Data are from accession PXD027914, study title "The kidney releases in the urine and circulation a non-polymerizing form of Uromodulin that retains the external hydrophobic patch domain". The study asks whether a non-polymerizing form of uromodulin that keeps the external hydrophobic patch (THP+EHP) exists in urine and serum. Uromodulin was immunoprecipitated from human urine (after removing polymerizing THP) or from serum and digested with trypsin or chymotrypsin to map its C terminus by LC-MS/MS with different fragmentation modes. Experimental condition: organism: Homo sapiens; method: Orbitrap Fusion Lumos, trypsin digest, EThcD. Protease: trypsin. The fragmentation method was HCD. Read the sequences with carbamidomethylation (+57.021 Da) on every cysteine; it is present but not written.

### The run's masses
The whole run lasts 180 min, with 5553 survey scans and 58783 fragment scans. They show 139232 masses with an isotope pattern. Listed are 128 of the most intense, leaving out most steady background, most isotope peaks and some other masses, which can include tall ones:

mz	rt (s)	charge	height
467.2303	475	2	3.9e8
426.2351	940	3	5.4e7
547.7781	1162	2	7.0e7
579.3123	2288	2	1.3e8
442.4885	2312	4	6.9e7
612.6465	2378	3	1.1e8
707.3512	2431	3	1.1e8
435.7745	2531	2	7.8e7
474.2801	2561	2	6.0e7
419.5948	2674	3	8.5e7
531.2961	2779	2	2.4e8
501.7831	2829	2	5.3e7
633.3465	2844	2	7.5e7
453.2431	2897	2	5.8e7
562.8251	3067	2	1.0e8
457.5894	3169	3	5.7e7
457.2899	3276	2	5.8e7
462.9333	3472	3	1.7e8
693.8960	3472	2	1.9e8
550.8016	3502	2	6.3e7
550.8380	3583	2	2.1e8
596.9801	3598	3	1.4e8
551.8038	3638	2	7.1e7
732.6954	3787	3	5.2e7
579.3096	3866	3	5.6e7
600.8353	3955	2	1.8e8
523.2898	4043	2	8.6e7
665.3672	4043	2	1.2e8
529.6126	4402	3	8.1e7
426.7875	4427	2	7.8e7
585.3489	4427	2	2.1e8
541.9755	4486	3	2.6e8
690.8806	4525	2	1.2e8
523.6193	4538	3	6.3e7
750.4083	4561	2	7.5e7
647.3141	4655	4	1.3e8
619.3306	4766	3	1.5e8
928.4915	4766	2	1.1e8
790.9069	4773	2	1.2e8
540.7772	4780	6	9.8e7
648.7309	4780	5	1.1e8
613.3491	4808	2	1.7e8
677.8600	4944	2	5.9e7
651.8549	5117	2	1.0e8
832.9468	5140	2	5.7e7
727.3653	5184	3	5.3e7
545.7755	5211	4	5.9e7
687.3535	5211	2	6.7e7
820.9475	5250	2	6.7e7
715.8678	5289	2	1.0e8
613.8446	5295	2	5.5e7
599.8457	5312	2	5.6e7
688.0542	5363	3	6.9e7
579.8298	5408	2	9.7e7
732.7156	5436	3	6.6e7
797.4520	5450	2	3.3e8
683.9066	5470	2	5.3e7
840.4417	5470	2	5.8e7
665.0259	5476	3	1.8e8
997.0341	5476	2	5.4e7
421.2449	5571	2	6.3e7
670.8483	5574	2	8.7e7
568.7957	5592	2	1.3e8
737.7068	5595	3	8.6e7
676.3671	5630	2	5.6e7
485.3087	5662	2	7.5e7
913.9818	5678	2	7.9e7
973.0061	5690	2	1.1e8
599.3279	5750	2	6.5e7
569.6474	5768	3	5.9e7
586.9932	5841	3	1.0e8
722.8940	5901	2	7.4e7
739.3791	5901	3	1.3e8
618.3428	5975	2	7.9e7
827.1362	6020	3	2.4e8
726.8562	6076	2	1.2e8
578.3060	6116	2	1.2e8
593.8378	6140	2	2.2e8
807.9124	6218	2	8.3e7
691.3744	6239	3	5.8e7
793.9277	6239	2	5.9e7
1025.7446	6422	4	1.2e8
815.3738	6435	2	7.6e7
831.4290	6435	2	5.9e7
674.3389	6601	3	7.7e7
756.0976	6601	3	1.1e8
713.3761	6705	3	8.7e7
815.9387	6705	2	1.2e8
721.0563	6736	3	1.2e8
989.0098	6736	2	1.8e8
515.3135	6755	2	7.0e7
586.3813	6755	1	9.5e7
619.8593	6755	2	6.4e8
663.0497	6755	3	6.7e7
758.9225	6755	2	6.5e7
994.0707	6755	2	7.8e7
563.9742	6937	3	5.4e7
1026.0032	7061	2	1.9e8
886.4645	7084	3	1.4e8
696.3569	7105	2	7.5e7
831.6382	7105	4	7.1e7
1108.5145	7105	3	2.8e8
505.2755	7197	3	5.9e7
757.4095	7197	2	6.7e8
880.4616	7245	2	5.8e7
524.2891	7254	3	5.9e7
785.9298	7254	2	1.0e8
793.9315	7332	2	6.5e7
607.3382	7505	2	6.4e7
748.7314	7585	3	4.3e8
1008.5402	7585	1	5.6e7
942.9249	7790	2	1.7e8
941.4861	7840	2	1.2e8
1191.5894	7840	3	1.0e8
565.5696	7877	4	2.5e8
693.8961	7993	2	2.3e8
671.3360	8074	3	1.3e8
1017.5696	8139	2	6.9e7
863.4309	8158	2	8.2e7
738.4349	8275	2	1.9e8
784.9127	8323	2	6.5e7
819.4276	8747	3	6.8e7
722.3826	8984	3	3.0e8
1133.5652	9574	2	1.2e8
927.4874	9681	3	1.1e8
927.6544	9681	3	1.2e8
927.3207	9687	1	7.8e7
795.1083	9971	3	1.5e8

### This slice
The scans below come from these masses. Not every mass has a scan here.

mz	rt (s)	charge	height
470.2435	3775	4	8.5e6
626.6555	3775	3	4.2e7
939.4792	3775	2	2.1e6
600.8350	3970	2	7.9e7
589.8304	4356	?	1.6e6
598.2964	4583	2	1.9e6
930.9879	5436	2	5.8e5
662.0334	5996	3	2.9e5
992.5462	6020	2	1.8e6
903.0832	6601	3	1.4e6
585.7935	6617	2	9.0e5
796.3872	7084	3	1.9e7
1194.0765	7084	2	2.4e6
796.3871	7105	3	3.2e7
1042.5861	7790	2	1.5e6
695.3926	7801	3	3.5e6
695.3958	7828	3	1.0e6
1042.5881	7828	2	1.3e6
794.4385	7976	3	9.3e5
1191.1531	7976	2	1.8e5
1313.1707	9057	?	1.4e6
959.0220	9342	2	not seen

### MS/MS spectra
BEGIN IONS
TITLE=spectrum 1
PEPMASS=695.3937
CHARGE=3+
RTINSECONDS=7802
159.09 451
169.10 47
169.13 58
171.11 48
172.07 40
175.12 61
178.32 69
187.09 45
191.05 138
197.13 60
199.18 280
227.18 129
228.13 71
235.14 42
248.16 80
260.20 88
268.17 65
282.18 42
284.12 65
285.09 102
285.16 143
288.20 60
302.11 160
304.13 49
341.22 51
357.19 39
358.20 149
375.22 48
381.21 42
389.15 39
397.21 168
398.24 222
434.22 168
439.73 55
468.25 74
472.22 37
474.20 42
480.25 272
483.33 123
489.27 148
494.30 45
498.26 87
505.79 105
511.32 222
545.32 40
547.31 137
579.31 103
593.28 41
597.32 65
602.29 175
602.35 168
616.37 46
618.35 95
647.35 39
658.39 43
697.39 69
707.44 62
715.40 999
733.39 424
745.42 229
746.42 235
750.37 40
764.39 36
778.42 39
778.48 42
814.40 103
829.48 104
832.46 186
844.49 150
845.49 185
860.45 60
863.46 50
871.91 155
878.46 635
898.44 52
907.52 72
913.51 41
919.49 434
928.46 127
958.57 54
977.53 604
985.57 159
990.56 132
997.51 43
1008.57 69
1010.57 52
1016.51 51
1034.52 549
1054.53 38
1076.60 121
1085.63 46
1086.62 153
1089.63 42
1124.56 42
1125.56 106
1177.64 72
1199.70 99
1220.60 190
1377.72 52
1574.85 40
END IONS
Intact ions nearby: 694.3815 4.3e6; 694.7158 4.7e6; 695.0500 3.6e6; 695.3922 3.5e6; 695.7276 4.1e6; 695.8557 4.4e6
ID: LINGIPVAETVVYPAIGETK (0.99)
Fragment ions:
199.18 a2+
227.18 b2+
248.16 y2+
268.17 internal-GIP
282.18 internal-PAI
285.16 internal-ING
341.22 b3+
358.20 y7++
381.21 b4-NH3+
397.21 internal-PVAE
398.24 b4+
434.22 y4+
439.73 y8++
468.25 internal-PAIGE
483.33 a5+
489.27 y9++
494.30 b5-NH3+
498.26 internal-PVAET
511.32 b5+
547.31 y5+
597.32 internal-PVAETV
618.35 y6+
697.39 y7-H2O+
707.44 b7+
715.40 y7+
778.42 y15-H2O++
778.48 b8+
860.45 y8-H2O+
878.46 y8+
907.52 b9+
977.53 y9+
990.56 b10-H2O+
1008.57 b10+
1076.60 y10+
1089.63 b11-H2O+
1177.64 y11+
1377.72 y13+
Looks chimeric with: GLWDSVMINDLK (2+, m/z 695.86): b2+ 171.11, y2+ 260.20, b3+ 357.19, y3+ 375.22, b4+ 472.22, y5+ 602.35, y6+ 733.39, y7+ 832.46, y8+ 919.49, y9+ 1034.52, y10+ 1220.60

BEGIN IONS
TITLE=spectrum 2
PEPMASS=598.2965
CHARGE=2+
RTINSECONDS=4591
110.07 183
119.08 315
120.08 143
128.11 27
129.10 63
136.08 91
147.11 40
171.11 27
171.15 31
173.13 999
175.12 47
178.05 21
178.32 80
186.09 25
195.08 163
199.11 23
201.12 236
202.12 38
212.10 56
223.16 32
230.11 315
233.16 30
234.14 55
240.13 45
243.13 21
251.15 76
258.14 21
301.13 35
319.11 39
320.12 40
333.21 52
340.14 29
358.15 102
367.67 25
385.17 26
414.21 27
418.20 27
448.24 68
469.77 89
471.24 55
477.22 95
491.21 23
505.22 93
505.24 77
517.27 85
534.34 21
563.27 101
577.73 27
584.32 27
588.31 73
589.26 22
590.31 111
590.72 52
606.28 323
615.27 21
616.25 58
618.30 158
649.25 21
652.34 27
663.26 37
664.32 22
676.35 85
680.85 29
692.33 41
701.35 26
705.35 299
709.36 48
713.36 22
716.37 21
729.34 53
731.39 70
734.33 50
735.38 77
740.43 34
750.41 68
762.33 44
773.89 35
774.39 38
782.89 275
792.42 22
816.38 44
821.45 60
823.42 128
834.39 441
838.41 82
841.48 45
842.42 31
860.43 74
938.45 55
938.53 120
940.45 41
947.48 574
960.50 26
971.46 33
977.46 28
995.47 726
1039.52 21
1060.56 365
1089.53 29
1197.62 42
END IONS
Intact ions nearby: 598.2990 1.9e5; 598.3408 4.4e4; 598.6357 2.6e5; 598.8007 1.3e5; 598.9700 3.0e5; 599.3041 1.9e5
ID: TVGDFIDDVSK (0.99)
Fragment ions:
120.08 imm F
129.10 y1-H2O+
147.11 y1+
173.13 a2+
201.12 b2+
234.14 y2+
240.13 b3-H2O+
258.14 b3+
320.12 internal-GDF
333.21 y3+
448.24 y4+
491.21 internal-DFID
563.27 y5+
676.35 y6+
823.42 y7+
938.45 y8+
977.46 y9-H2O+
995.47 y9+

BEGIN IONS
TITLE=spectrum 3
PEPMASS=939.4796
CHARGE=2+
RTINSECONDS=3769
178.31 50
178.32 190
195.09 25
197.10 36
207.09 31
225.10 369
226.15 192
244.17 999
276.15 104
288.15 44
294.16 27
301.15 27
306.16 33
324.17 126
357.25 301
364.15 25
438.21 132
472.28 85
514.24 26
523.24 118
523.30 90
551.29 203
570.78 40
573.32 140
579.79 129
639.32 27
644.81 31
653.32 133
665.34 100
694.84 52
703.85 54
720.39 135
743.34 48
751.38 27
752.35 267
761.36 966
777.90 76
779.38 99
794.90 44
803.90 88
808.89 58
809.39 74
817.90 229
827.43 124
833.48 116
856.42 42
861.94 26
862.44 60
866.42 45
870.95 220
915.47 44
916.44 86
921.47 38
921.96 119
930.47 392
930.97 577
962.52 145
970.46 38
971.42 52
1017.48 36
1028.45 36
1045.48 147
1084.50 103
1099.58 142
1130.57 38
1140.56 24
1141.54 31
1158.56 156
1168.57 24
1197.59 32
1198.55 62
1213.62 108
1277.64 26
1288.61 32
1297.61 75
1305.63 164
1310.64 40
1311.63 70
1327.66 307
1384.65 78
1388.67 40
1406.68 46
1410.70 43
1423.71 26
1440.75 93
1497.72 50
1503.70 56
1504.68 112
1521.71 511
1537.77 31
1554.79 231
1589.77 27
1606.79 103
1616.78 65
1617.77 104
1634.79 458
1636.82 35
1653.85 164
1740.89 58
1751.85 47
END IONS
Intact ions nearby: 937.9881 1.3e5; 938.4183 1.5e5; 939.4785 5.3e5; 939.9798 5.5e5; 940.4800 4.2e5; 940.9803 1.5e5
ID: HSVNINNHELFTDLPK (0.99)
Fragment ions:
197.10 a2+
207.09 b2-H2O+
225.10 b2+
226.15 y2-H2O+
244.17 y2+
301.15 internal-SVN
306.16 b3-H2O+
324.17 b3+
357.25 y3+
364.15 internal-FTD
438.21 b4+
472.28 y4+
514.24 b9-H2O++
523.24 b9++
523.30 a5+
551.29 b5+
570.78 b10-H2O++
573.32 y5+
579.79 b10++
644.81 b11-NH3++
653.32 b11++
665.34 b6+
694.84 b12-H2O++
703.85 b12++
720.39 y6+
751.38 a7+
752.35 b13-H2O++
761.36 b13++
777.90 y13++
779.38 b7+
808.89 b14-H2O++
809.39 b14-NH3++
817.90 b14++
827.43 y14++
833.48 y7+
861.94 y15-H2O++
862.44 y15-NH3++
866.42 b15++
870.95 y15++
916.44 b8+
930.47 parent-H2O++
930.97 parent-NH3++
962.52 y8+
1017.48 a9+
1028.45 b9-NH3+
1045.48 b9+
1099.58 y9+
1130.57 a10+
1140.56 b10-H2O+
1141.54 b10-NH3+
1158.56 b10+
1213.62 y10+
1277.64 a11+
1288.61 b11-NH3+
1305.63 b11+
1310.64 y11-NH3+
1327.66 y11+
1388.67 b12-H2O+
1406.68 b12+
1423.71 y12-NH3+
1440.75 y12+
1503.70 b13-H2O+
1504.68 b13-NH3+
1521.71 b13+
1537.77 y13-NH3+
1554.79 y13+
1606.79 a14+
1616.78 b14-H2O+
1617.77 b14-NH3+
1634.79 b14+
1636.82 y14-NH3+
1653.85 y14+
1740.89 y15+

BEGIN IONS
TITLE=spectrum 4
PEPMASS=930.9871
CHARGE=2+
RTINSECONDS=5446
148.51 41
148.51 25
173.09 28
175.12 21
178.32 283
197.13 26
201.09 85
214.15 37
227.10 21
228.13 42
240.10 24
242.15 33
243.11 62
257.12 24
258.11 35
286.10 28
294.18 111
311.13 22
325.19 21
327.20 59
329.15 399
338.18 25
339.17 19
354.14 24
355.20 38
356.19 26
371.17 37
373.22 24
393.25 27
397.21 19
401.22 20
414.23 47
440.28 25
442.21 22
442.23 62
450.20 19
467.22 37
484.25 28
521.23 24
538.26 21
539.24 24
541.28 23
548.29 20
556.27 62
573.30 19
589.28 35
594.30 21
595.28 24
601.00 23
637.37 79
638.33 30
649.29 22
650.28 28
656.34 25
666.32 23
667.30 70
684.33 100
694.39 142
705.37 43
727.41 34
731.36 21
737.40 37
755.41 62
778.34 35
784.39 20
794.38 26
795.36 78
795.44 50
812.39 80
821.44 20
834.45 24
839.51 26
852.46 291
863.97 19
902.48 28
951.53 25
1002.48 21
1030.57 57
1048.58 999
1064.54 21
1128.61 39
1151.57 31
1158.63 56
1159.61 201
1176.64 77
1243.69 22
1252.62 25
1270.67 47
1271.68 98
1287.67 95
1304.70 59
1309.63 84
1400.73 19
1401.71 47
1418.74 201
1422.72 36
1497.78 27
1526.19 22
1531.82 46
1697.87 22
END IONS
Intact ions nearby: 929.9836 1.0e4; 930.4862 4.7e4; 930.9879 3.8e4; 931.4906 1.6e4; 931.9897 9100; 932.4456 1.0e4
ID: AEQINQQPVGTGPFVFK isolated at M+1 (0.99)
Fragment ions:
173.09 a2+
197.13 internal-PV
201.09 b2+
214.15 internal-QI-CO
228.13 internal-IN
240.10 internal-EQ-H2O
242.15 internal-QI
243.11 internal-NQ
257.12 internal-QQ
258.11 internal-EQ
294.18 y2+
311.13 b3-H2O+
325.19 internal-QPV
329.15 b3+
355.20 internal-PVGT
356.19 internal-QIN
371.17 internal-NQQ
393.25 y3+
401.22 internal-GPFV
414.23 a4+
442.23 b4+
484.25 internal-QINQ
538.26 b5-H2O+
539.24 b5-NH3+
556.27 b5+
637.37 y5+
656.34 a6+
666.32 b6-H2O+
667.30 b6-NH3+
684.33 b6+
694.39 y6+
784.39 a7+
794.38 b7-H2O+
795.36 b7-NH3+
795.44 y7+
812.39 b7+
821.44 y15-H2O++
834.45 y8-H2O+
852.46 y8+
951.53 y9+
1030.57 y10-H2O+
1048.58 y10+
1158.63 y11-H2O+
1159.61 y11-NH3+
1176.64 y11+
1287.67 y12-NH3+
1304.70 y12+
1400.73 y13-H2O+
1401.71 y13-NH3+
1418.74 y13+
1531.82 y14+

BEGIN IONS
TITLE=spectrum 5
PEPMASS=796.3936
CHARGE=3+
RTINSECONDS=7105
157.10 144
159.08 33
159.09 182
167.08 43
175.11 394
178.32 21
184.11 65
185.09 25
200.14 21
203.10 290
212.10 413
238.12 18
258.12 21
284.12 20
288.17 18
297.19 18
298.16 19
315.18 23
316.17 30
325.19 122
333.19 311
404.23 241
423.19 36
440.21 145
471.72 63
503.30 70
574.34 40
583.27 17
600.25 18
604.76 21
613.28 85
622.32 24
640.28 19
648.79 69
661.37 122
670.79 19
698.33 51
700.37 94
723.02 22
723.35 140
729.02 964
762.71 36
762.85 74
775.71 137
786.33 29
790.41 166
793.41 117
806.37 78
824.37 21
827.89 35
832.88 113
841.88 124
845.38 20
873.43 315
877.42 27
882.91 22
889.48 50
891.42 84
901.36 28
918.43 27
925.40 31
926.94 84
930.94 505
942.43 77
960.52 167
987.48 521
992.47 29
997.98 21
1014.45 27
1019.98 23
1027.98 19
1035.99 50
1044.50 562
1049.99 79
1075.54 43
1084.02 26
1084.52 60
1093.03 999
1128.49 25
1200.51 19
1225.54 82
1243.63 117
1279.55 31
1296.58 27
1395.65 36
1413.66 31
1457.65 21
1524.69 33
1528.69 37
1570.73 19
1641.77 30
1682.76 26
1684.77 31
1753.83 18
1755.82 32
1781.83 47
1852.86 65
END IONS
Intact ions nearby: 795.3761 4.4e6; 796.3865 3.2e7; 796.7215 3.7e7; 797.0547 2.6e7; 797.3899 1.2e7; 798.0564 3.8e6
ID: TTPNLDCWRPADAVESAVAWK (0.90)
Fragment ions:
159.08 internal-SA
159.09 imm W
175.11 a2+
184.11 internal-PN-CO
185.09 b2-H2O+
203.10 b2+
212.10 internal-PN
258.12 internal-AW
284.12 internal-PAD
315.18 y2-H2O+
316.17 y2-NH3+
325.19 internal-PNL
333.19 y2+
404.23 y3+
440.21 internal-PNLD
503.30 y4+
574.34 y5+
583.27 internal-PADAVE
600.25 internal-PNLDC
622.32 y12++
661.37 y6+
700.37 y13++
729.02 y19+++
762.71 y20+++
790.41 y7+
793.41 y14++
873.43 y15++
889.48 y8+
930.94 y16++
960.52 y9+
987.48 y17++
992.47 b18++
1027.98 b19++
1035.99 y18-NH3++
1044.50 y18++
1075.54 y10+
1084.02 y19-H2O++
1084.52 y19-NH3++
1093.03 y19++
1243.63 y12+

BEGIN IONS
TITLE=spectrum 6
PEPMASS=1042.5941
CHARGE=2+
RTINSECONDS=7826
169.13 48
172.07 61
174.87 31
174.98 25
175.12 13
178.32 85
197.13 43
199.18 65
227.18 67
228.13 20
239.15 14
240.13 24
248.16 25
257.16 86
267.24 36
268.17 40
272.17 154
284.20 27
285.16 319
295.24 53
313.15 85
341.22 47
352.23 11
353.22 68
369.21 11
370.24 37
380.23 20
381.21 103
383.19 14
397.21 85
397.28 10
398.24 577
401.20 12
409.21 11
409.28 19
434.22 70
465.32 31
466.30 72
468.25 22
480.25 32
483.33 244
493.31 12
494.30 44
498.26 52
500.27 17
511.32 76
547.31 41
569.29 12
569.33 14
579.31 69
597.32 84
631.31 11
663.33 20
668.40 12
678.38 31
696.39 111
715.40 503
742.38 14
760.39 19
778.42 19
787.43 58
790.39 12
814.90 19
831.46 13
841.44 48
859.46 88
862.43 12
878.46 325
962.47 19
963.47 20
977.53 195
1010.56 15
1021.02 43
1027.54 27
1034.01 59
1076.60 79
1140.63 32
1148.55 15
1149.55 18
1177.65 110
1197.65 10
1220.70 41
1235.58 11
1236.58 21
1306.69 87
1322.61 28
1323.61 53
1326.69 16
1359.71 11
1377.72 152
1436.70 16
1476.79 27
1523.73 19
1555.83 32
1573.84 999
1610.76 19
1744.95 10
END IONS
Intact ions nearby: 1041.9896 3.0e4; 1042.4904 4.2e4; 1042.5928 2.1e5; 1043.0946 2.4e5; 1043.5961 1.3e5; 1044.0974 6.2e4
Same neutral mass as scan 1, at another charge and at about the same time. Shared peaks include that scan's y4+, y5+, y7+, y8+, y9+, y10+, y11+ and y13+.
ID: LINGIPVAETVVYPAIGETK (0.90)
Fragment ions:
169.13 internal-PV-CO
172.07 internal-NG
197.13 internal-PV
199.18 a2+
227.18 b2+
228.13 internal-IN
248.16 y2+
268.17 internal-GIP
285.16 internal-ING
341.22 b3+
370.24 a4+
380.23 b4-H2O+
381.21 b4-NH3+
397.21 internal-PVAE
398.24 b4+
401.20 internal-VAET
434.22 y4+
468.25 internal-PAIGE
483.33 a5+
493.31 b5-H2O+
494.30 b5-NH3+
498.26 internal-PVAET
511.32 b5+
547.31 y5+
569.29 internal-PAIGET
597.32 internal-PVAETV
715.40 y7+
778.42 y15-H2O++
787.43 y15++
878.46 y8+
977.53 y9+
1076.60 y10+
1177.65 y11+
1306.69 y12+
1359.71 y13-H2O+
1377.72 y13+
1476.79 y14+
1555.83 y15-H2O+
1573.84 y15+

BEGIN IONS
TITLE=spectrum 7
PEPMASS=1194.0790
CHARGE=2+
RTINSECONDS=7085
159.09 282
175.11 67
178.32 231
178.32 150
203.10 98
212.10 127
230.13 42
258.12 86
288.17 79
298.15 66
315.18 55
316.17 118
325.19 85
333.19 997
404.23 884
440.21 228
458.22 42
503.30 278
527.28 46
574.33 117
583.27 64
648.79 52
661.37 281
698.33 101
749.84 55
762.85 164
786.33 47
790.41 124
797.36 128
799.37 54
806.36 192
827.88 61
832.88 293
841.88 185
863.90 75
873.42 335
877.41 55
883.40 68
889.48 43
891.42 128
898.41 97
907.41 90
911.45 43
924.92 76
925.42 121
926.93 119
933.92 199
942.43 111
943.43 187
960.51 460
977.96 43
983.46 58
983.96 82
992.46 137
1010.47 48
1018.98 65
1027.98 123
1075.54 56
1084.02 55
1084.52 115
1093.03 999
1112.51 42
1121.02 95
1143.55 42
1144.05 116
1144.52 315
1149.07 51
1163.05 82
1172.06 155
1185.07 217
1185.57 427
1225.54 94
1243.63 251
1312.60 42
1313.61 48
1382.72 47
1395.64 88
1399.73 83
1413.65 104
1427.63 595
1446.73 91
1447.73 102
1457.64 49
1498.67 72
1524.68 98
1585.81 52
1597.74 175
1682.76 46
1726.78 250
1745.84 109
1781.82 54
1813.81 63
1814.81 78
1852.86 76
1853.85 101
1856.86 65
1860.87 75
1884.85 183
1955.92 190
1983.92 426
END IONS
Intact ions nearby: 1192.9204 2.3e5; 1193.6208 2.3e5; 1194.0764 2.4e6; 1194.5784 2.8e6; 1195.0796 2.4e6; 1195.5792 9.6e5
The same neutral mass as scan 5, at another charge and at about the same time. Recurring here: that scan's y6+, y7+, y8+, y9+, y10+, y12+, y15++ and y19++.
ID: TTPNLDCWRPADAVESAVAWK (0.99)
Fragment ions:
159.09 imm W
175.11 a2+
203.10 b2+
212.10 internal-PN
230.13 internal-AW-CO
258.12 internal-AW
315.18 y2-H2O+
316.17 y2-NH3+
325.19 internal-PNL
333.19 y2+
404.23 y3+
440.21 internal-PNLD
503.30 y4+
527.28 b5+
574.33 y5+
583.27 internal-PADAVE
661.37 y6+
749.84 b13++
790.41 y7+
799.37 b14++
863.90 b15++
873.42 y15++
889.48 y8+
898.41 b16-H2O++
907.41 b16++
933.92 b17-H2O++
960.51 y9+
983.46 b18-H2O++
983.96 b18-NH3++
992.46 b18++
1018.98 b19-H2O++
1027.98 b19++
1075.54 y10+
1084.02 y19-H2O++
1084.52 y19-NH3++
1093.03 y19++
1112.51 b20-NH3++
1121.02 b20++
1143.55 y20++
1144.52 b9+
1185.07 parent-H2O++
1185.57 parent-NH3++
1243.63 y12+
1312.60 b11+
1313.61 b11+ isotope
1399.73 y13+
1427.63 b12+
1498.67 b13+
1585.81 y14+
1597.74 b14+
1726.78 b15+
1745.84 y15+
1813.81 b16+
1814.81 b16+ isotope
1856.86 a17+
1860.87 y16+
1884.85 b17+
1955.92 a18+
1983.92 b18+

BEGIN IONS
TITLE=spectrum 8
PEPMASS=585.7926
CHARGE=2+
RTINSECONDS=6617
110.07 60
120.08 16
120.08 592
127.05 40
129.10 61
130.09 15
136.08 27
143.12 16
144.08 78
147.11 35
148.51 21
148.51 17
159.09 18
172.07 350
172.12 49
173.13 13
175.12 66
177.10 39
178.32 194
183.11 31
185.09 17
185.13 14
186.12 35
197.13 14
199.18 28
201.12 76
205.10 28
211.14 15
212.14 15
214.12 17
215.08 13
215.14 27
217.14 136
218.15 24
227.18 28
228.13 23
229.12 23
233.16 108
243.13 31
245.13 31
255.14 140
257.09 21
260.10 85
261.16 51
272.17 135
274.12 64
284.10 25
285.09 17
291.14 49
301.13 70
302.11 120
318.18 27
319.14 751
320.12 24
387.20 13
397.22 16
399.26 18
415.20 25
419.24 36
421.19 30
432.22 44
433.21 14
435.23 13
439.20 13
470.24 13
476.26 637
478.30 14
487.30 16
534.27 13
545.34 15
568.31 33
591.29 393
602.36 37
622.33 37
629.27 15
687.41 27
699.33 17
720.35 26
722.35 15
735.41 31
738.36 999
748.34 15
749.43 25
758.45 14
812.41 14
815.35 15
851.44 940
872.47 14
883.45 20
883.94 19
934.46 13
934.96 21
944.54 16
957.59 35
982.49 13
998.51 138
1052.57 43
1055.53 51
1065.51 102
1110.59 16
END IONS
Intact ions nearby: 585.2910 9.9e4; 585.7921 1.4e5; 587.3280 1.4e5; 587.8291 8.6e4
ID: not identified
Several fragments fit a peptide of similar m/z: NGFLFDGFPR (2+, m/z 585.29): b2+ 172.07, y1+ 175.12, y2+ 272.17, b3+ 319.14, y3+ 419.24, b4+ 432.22, y4+ 476.26, y5+ 591.29, y6+ 738.36, y7+ 851.44, y8+ 998.51, y9+ 1055.53

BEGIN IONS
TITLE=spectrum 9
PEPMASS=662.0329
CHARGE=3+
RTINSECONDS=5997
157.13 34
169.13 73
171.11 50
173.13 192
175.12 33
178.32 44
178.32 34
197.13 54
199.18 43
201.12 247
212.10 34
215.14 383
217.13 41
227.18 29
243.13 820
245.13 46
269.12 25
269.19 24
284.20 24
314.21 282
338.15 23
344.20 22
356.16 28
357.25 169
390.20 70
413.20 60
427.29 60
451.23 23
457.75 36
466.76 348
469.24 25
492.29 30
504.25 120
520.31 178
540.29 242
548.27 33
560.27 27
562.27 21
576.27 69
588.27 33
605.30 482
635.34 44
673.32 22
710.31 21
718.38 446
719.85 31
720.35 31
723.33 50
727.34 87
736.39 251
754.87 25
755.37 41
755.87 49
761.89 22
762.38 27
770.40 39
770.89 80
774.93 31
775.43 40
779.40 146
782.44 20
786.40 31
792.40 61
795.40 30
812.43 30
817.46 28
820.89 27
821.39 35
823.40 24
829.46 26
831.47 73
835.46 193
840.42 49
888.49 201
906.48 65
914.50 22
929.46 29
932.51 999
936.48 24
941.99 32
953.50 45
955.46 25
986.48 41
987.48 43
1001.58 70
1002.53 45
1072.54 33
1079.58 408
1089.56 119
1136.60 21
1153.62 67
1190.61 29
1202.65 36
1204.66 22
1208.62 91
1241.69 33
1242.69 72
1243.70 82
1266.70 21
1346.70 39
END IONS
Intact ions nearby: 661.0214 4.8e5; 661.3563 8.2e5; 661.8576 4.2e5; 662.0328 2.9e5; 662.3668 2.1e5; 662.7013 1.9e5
ID: TVIIPNGSLSNGLITNTNR (0.65); alternatively TVIIPNGSLSNGIITNTNR (0.25); alternatively TVILPNGSLSNGIITNTNR (0.10)
I/L variants: identical fragment masses.
Fragment ions for the first candidate:
173.13 a2+
175.12 y1+
201.12 b2+
269.12 internal-PNG
284.20 internal-GLI
314.21 b3+
356.16 internal-PNGS
427.29 b4+
469.24 internal-PNGSL
504.25 y4+
588.27 y5-NH3+
605.30 y5+
718.38 y6+
770.40 y15-H2O++
770.89 y15-NH3++
779.40 y15++
782.44 b8+
831.47 y7+
888.49 y8+
1002.53 y9+
1072.54 y10-NH3+
1079.58 b11-NH3+
1089.56 y10+
1136.60 b12-NH3+
1153.62 b12+
1202.65 y11+
1266.70 b13+
1346.70 y13+
Looks chimeric with: IEFPVTDYPIK (2+, m/z 661.36): b2+ 243.13, y3+ 357.25, b3+ 390.20, y4+ 520.31, y5+ 635.34, y6+ 736.39, y7+ 835.46, y8+ 932.51, y10+ 1208.62

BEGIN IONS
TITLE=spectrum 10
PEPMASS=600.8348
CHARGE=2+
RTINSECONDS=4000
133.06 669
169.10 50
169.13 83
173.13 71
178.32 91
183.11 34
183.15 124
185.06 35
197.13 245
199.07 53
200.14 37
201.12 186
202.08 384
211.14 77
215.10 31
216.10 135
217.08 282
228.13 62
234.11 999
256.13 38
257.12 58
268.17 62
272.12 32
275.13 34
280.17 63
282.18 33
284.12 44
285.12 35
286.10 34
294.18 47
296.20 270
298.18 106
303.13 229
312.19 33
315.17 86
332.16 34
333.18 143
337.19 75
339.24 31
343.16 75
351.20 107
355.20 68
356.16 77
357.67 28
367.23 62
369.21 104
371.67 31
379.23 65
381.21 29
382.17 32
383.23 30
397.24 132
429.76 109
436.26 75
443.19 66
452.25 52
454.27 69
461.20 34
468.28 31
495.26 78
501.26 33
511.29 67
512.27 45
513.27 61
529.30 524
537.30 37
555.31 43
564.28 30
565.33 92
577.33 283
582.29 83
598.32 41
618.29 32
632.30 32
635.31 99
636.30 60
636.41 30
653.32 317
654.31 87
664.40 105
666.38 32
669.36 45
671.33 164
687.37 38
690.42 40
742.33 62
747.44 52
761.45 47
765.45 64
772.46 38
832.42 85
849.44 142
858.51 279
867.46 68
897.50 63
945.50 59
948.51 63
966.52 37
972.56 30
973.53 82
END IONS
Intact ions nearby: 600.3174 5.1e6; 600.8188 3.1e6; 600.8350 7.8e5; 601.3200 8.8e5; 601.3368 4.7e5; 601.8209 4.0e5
ID: unknown

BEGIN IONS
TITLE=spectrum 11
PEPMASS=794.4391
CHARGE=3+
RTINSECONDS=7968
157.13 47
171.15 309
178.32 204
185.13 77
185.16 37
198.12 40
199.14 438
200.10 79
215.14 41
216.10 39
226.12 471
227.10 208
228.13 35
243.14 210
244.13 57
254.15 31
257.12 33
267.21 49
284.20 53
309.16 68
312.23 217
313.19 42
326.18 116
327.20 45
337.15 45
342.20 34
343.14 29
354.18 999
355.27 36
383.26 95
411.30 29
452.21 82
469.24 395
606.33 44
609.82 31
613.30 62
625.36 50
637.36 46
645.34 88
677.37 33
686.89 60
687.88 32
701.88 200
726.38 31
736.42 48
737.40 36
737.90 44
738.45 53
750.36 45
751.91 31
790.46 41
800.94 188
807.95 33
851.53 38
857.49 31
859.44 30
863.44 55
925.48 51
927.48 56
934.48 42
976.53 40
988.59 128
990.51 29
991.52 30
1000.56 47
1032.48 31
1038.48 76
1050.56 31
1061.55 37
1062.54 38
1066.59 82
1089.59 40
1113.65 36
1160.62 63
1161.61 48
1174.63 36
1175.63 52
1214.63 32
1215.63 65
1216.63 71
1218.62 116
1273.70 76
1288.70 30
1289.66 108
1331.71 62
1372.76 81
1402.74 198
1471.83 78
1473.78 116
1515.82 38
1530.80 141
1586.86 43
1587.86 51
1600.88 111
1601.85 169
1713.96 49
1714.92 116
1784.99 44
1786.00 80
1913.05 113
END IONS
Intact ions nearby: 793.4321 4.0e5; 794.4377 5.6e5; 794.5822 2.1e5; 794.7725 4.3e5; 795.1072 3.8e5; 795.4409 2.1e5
ID: VVIAGGQLLHPGMVVEIAQPGAQP (0.99)
Fragment ions:
171.15 a2+
199.14 b2+
226.12 y2-H2O+
227.10 y2-NH3+
244.13 y2+
257.12 internal-GAQ
284.20 internal-VIA
312.23 b3+
313.19 internal-IAQ
342.20 internal-VEI
354.18 y4-H2O+
355.27 a4+
383.26 b4+
452.21 y5-NH3+
469.24 y5+
613.30 internal-PGMVVE
625.36 b7+
637.36 b13++
686.89 b14++
736.42 b15++
738.45 b8+
800.94 b16++
851.53 b9+
857.49 b17++
934.48 y18-NH3++
988.59 b10+
991.52 y10-H2O+
1273.70 b13+
1372.76 b14+
1471.83 b15+
1600.88 b16+
1713.96 b17+
1784.99 b18+
1786.00 b18+ isotope
1913.05 b19+

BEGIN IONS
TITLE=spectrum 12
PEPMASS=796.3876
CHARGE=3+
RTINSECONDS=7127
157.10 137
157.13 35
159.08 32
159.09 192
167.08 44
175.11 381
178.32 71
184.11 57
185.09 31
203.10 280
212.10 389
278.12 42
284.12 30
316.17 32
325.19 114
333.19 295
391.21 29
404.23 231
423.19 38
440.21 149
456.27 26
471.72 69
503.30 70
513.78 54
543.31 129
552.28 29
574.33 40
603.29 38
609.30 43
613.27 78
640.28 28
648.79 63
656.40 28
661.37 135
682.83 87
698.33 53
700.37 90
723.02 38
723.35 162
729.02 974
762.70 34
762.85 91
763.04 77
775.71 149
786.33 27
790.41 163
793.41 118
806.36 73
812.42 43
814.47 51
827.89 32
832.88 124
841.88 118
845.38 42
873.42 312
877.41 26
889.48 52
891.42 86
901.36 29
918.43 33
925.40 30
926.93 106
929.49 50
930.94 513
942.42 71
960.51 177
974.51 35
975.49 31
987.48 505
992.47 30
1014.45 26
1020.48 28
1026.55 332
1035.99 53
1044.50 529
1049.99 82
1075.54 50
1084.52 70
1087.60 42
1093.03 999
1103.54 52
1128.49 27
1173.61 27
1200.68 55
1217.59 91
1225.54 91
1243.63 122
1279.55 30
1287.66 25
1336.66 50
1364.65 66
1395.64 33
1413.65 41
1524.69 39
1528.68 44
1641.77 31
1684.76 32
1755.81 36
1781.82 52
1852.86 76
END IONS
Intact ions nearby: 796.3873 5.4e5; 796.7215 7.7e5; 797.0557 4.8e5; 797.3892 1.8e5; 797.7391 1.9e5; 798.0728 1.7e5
Same neutral mass as scan 7, at another charge. Shared peaks include scan 7's y6+, y7+, y8+, y9+, y10+, y12+, y15++ and y19++.
ID: TTPNLDCWRPADAVESAVAWK (0.99)
Fragment ions:
159.08 internal-SA
159.09 imm W
175.11 a2+
184.11 internal-PN-CO
185.09 b2-H2O+
203.10 b2+
212.10 internal-PN
284.12 internal-PAD
316.17 y2-NH3+
325.19 internal-PNL
333.19 y2+
404.23 y3+
440.21 internal-PNLD
503.30 y4+
574.33 y5+
661.37 y6+
700.37 y13++
729.02 y19+++
762.70 y20+++
763.04 y20+++ isotope
790.41 y7+
793.41 y14++
873.42 y15++
889.48 y8+
930.94 y16++
960.51 y9+
987.48 y17++
992.47 b18++
1035.99 y18-NH3++
1044.50 y18++
1075.54 y10+
1084.52 y19-NH3++
1093.03 y19++
1243.63 y12+

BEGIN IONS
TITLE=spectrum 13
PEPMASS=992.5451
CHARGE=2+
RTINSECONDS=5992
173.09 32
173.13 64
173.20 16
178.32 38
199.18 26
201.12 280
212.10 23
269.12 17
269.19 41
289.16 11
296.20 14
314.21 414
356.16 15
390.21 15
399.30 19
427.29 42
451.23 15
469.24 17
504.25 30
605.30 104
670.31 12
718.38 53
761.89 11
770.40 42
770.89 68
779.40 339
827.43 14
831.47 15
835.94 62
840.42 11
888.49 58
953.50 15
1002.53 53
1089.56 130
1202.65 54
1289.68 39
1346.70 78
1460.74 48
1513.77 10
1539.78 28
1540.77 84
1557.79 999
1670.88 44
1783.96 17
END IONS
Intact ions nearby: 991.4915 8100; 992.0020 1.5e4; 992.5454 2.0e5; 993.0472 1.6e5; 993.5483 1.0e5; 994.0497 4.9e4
ID: TVIIPNGSLSNGLITNTNR (0.65); alternatively TVIIPNGSLSNGIITNTNR (0.25); alternatively TVILPNGSLSNGIITNTNR (0.10)
I/L variants: identical fragment masses.
Fragment ions for the first candidate:
173.13 a2+
201.12 b2+
212.10 internal-PN
269.12 internal-PNG
289.16 y2+
296.20 b3-H2O+
314.21 b3+
356.16 internal-PNGS
390.21 y3+
399.30 a4+
427.29 b4+
469.24 internal-PNGSL
504.25 y4+
605.30 y5+
718.38 y6+
770.40 y15-H2O++
770.89 y15-NH3++
779.40 y15++
827.43 y16-NH3++
831.47 y7+
835.94 y16++
888.49 y8+
1002.53 y9+
1089.56 y10+
1202.65 y11+
1289.68 y12+
1346.70 y13+
1460.74 y14+
1539.78 y15-H2O+
1540.77 y15-NH3+
1557.79 y15+
1670.88 y16+
1783.96 y17+

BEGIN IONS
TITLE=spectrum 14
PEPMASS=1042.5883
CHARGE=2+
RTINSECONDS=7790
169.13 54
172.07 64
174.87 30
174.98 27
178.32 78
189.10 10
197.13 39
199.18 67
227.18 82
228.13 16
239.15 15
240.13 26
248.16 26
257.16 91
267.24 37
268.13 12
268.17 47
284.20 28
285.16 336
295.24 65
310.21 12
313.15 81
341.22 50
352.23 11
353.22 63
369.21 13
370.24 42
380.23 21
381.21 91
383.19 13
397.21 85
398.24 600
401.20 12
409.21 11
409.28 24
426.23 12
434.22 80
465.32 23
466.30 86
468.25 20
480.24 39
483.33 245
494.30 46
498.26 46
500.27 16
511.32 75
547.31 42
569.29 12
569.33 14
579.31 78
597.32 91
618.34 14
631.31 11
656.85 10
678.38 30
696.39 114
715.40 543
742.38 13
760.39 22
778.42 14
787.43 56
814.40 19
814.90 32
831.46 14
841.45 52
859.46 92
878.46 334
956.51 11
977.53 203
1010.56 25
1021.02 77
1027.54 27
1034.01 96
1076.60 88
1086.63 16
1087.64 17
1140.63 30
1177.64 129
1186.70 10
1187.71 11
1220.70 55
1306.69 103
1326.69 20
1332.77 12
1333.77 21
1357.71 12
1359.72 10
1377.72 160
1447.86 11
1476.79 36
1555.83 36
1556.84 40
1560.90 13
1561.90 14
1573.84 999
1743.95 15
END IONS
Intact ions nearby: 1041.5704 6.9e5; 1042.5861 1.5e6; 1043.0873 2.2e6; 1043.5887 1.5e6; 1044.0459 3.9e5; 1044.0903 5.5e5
Same neutral mass as scan 1, in a different charge state and at about the same time. Shared peaks include that scan's y5+, y6+, y7+, y8+, y9+, y10+, y11+ and y13+.
ID: LINGIPVAETVVYPAIGETK (0.99)
Fragment ions:
169.13 internal-PV-CO
172.07 internal-NG
197.13 internal-PV
199.18 a2+
227.18 b2+
228.13 internal-IN
248.16 y2+
268.17 internal-GIP
285.16 internal-ING
310.21 internal-IPV
341.22 b3+
370.24 a4+
380.23 b4-H2O+
381.21 b4-NH3+
397.21 internal-PVAE
398.24 b4+
401.20 internal-VAET
434.22 y4+
468.25 internal-PAIGE
483.33 a5+
494.30 b5-NH3+
498.26 internal-PVAET
511.32 b5+
547.31 y5+
569.29 internal-PAIGET
597.32 internal-PVAETV
618.34 y6+
715.40 y7+
778.42 y15-H2O++
787.43 y15++
878.46 y8+
977.53 y9+
1076.60 y10+
1177.64 y11+
1306.69 y12+
1359.72 y13-H2O+
1377.72 y13+
1476.79 y14+
1555.83 y15-H2O+
1556.84 y15-H2O+ isotope
1573.84 y15+
1743.95 y17+

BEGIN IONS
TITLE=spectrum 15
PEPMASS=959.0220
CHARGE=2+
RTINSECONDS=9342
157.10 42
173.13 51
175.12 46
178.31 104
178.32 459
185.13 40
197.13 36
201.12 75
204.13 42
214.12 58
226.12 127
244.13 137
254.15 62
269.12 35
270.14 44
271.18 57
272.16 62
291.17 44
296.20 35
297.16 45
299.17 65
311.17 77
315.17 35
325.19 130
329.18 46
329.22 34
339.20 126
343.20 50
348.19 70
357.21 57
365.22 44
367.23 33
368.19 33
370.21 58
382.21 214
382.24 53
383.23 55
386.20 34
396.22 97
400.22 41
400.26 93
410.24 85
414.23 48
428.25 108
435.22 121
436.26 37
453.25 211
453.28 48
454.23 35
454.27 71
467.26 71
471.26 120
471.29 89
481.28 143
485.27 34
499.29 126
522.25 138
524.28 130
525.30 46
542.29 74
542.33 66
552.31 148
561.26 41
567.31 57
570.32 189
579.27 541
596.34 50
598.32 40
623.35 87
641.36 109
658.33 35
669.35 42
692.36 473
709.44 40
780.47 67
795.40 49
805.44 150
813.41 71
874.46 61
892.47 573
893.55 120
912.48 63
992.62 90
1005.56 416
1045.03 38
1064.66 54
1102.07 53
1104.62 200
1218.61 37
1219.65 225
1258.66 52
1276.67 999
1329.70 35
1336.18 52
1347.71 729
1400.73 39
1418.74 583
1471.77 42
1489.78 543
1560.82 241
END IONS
ID: GVSLAAAAGDVISIIGSSGSGK (0.99)
Fragment ions:
157.10 b2+
173.13 internal-SL-CO
185.13 internal-LA
201.12 internal-SL
204.13 y2+
214.12 internal-AAA
226.12 b3-H2O+
244.13 b3+
254.15 internal-SLA-H2O
272.16 internal-SLA
291.17 y3+
329.22 a4+
339.20 b4-H2O+
343.20 internal-SLAA
348.19 y4+
357.21 b4+
400.26 a5+
410.24 b5-H2O+
428.25 b5+
435.22 y5+
471.29 a6+
481.28 b6-H2O+
499.29 b6+
522.25 y6+
542.33 a7+
552.31 b7-H2O+
561.26 y7-H2O+
570.32 b7+
579.27 y7+
623.35 b8-H2O+
641.36 b8+
692.36 y8+
795.40 b10-H2O+
805.44 y9+
813.41 b10+
874.46 y10-H2O+
892.47 y10+
912.48 b11+
1005.56 y11+
1104.62 y12+
1219.65 y13+
1258.66 y14-H2O+
1276.67 y14+
1329.70 y15-H2O+
1347.71 y15+
1400.73 y16-H2O+
1418.74 y16+
1471.77 y17-H2O+
1489.78 y17+
1560.82 y18+

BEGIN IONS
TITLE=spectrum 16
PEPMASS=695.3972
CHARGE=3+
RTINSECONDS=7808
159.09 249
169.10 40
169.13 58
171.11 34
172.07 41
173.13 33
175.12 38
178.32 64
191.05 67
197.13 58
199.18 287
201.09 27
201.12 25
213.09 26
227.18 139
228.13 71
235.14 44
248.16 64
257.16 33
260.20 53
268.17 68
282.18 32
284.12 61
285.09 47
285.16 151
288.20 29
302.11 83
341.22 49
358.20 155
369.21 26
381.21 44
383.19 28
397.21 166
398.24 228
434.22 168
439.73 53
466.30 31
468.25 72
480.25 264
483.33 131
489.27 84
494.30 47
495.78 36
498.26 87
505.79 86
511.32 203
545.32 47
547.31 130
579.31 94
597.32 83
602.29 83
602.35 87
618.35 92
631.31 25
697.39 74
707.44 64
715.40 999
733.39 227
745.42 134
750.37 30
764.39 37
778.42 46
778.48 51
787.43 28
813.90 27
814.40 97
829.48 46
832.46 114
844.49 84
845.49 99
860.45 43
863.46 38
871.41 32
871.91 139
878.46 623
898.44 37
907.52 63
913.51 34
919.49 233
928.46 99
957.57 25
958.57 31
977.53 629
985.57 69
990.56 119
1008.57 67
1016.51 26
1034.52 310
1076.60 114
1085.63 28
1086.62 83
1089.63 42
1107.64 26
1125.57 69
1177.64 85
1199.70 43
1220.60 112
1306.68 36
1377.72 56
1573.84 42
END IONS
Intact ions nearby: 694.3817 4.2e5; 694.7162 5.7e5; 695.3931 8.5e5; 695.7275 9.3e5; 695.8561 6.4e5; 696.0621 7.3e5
Same neutral mass as scan 6, at another charge and at about the same time. Recurring here: that scan's y8+, y9+, y10+, y11+, y12+, y13+, y15+ and y15++.
ID: LINGIPVAETVVYPAIGETK (0.90)
Fragment ions:
169.10 internal-PA
169.13 internal-PV-CO
172.07 internal-NG
173.13 internal-TV-CO
197.13 internal-PV
199.18 a2+
201.09 internal-AE
201.12 internal-TV
227.18 b2+
228.13 internal-IN
248.16 y2+
268.17 internal-GIP
282.18 internal-PAI
285.16 internal-ING
341.22 b3+
358.20 y7++
381.21 b4-NH3+
397.21 internal-PVAE
398.24 b4+
434.22 y4+
439.73 y8++
468.25 internal-PAIGE
483.33 a5+
489.27 y9++
494.30 b5-NH3+
498.26 internal-PVAET
511.32 b5+
547.31 y5+
597.32 internal-PVAETV
618.35 y6+
697.39 y7-H2O+
707.44 b7+
715.40 y7+
778.42 y15-H2O++
778.48 b8+
787.43 y15++
860.45 y8-H2O+
878.46 y8+
907.52 b9+
977.53 y9+
990.56 b10-H2O+
1008.57 b10+
1076.60 y10+
1089.63 b11-H2O+
1107.64 b11+
1177.64 y11+
1306.68 y12+
1377.72 y13+
1573.84 y15+
Looks chimeric with: GLWDSVMINDLK (2+, m/z 695.86): b2+ 171.11, y2+ 260.20, y5+ 602.35, y6+ 733.39, y7+ 832.46, y8+ 919.49, y9+ 1034.52, y10+ 1220.60

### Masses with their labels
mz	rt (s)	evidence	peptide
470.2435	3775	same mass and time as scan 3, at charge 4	HSVNINNHELFTDLPK
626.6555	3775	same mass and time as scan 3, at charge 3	HSVNINNHELFTDLPK
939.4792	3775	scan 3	HSVNINNHELFTDLPK
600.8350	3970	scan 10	not assigned
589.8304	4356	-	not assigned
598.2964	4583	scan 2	TVGDFIDDVSK
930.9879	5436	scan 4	AEQINQQPVGTGPFVFK isolated at M+1
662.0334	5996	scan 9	TVIIPNGSLSNGLITNTNR (I or L uncertain)
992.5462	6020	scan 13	TVIIPNGSLSNGLITNTNR (I or L uncertain)
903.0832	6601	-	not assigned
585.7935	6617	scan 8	not assigned
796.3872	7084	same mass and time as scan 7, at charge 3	TTPNLDCWRPADAVESAVAWK
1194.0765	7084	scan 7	TTPNLDCWRPADAVESAVAWK
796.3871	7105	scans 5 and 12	TTPNLDCWRPADAVESAVAWK
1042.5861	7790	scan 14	LINGIPVAETVVYPAIGETK
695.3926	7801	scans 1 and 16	LINGIPVAETVVYPAIGETK
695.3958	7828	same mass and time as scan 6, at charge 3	LINGIPVAETVVYPAIGETK
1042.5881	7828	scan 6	LINGIPVAETVVYPAIGETK
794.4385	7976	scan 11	VVIAGGQLLHPGMVVEIAQPGAQP
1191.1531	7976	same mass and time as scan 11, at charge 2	VVIAGGQLLHPGMVVEIAQPGAQP
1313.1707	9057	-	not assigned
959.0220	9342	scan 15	GVSLAAAAGDVISIIGSSGSGK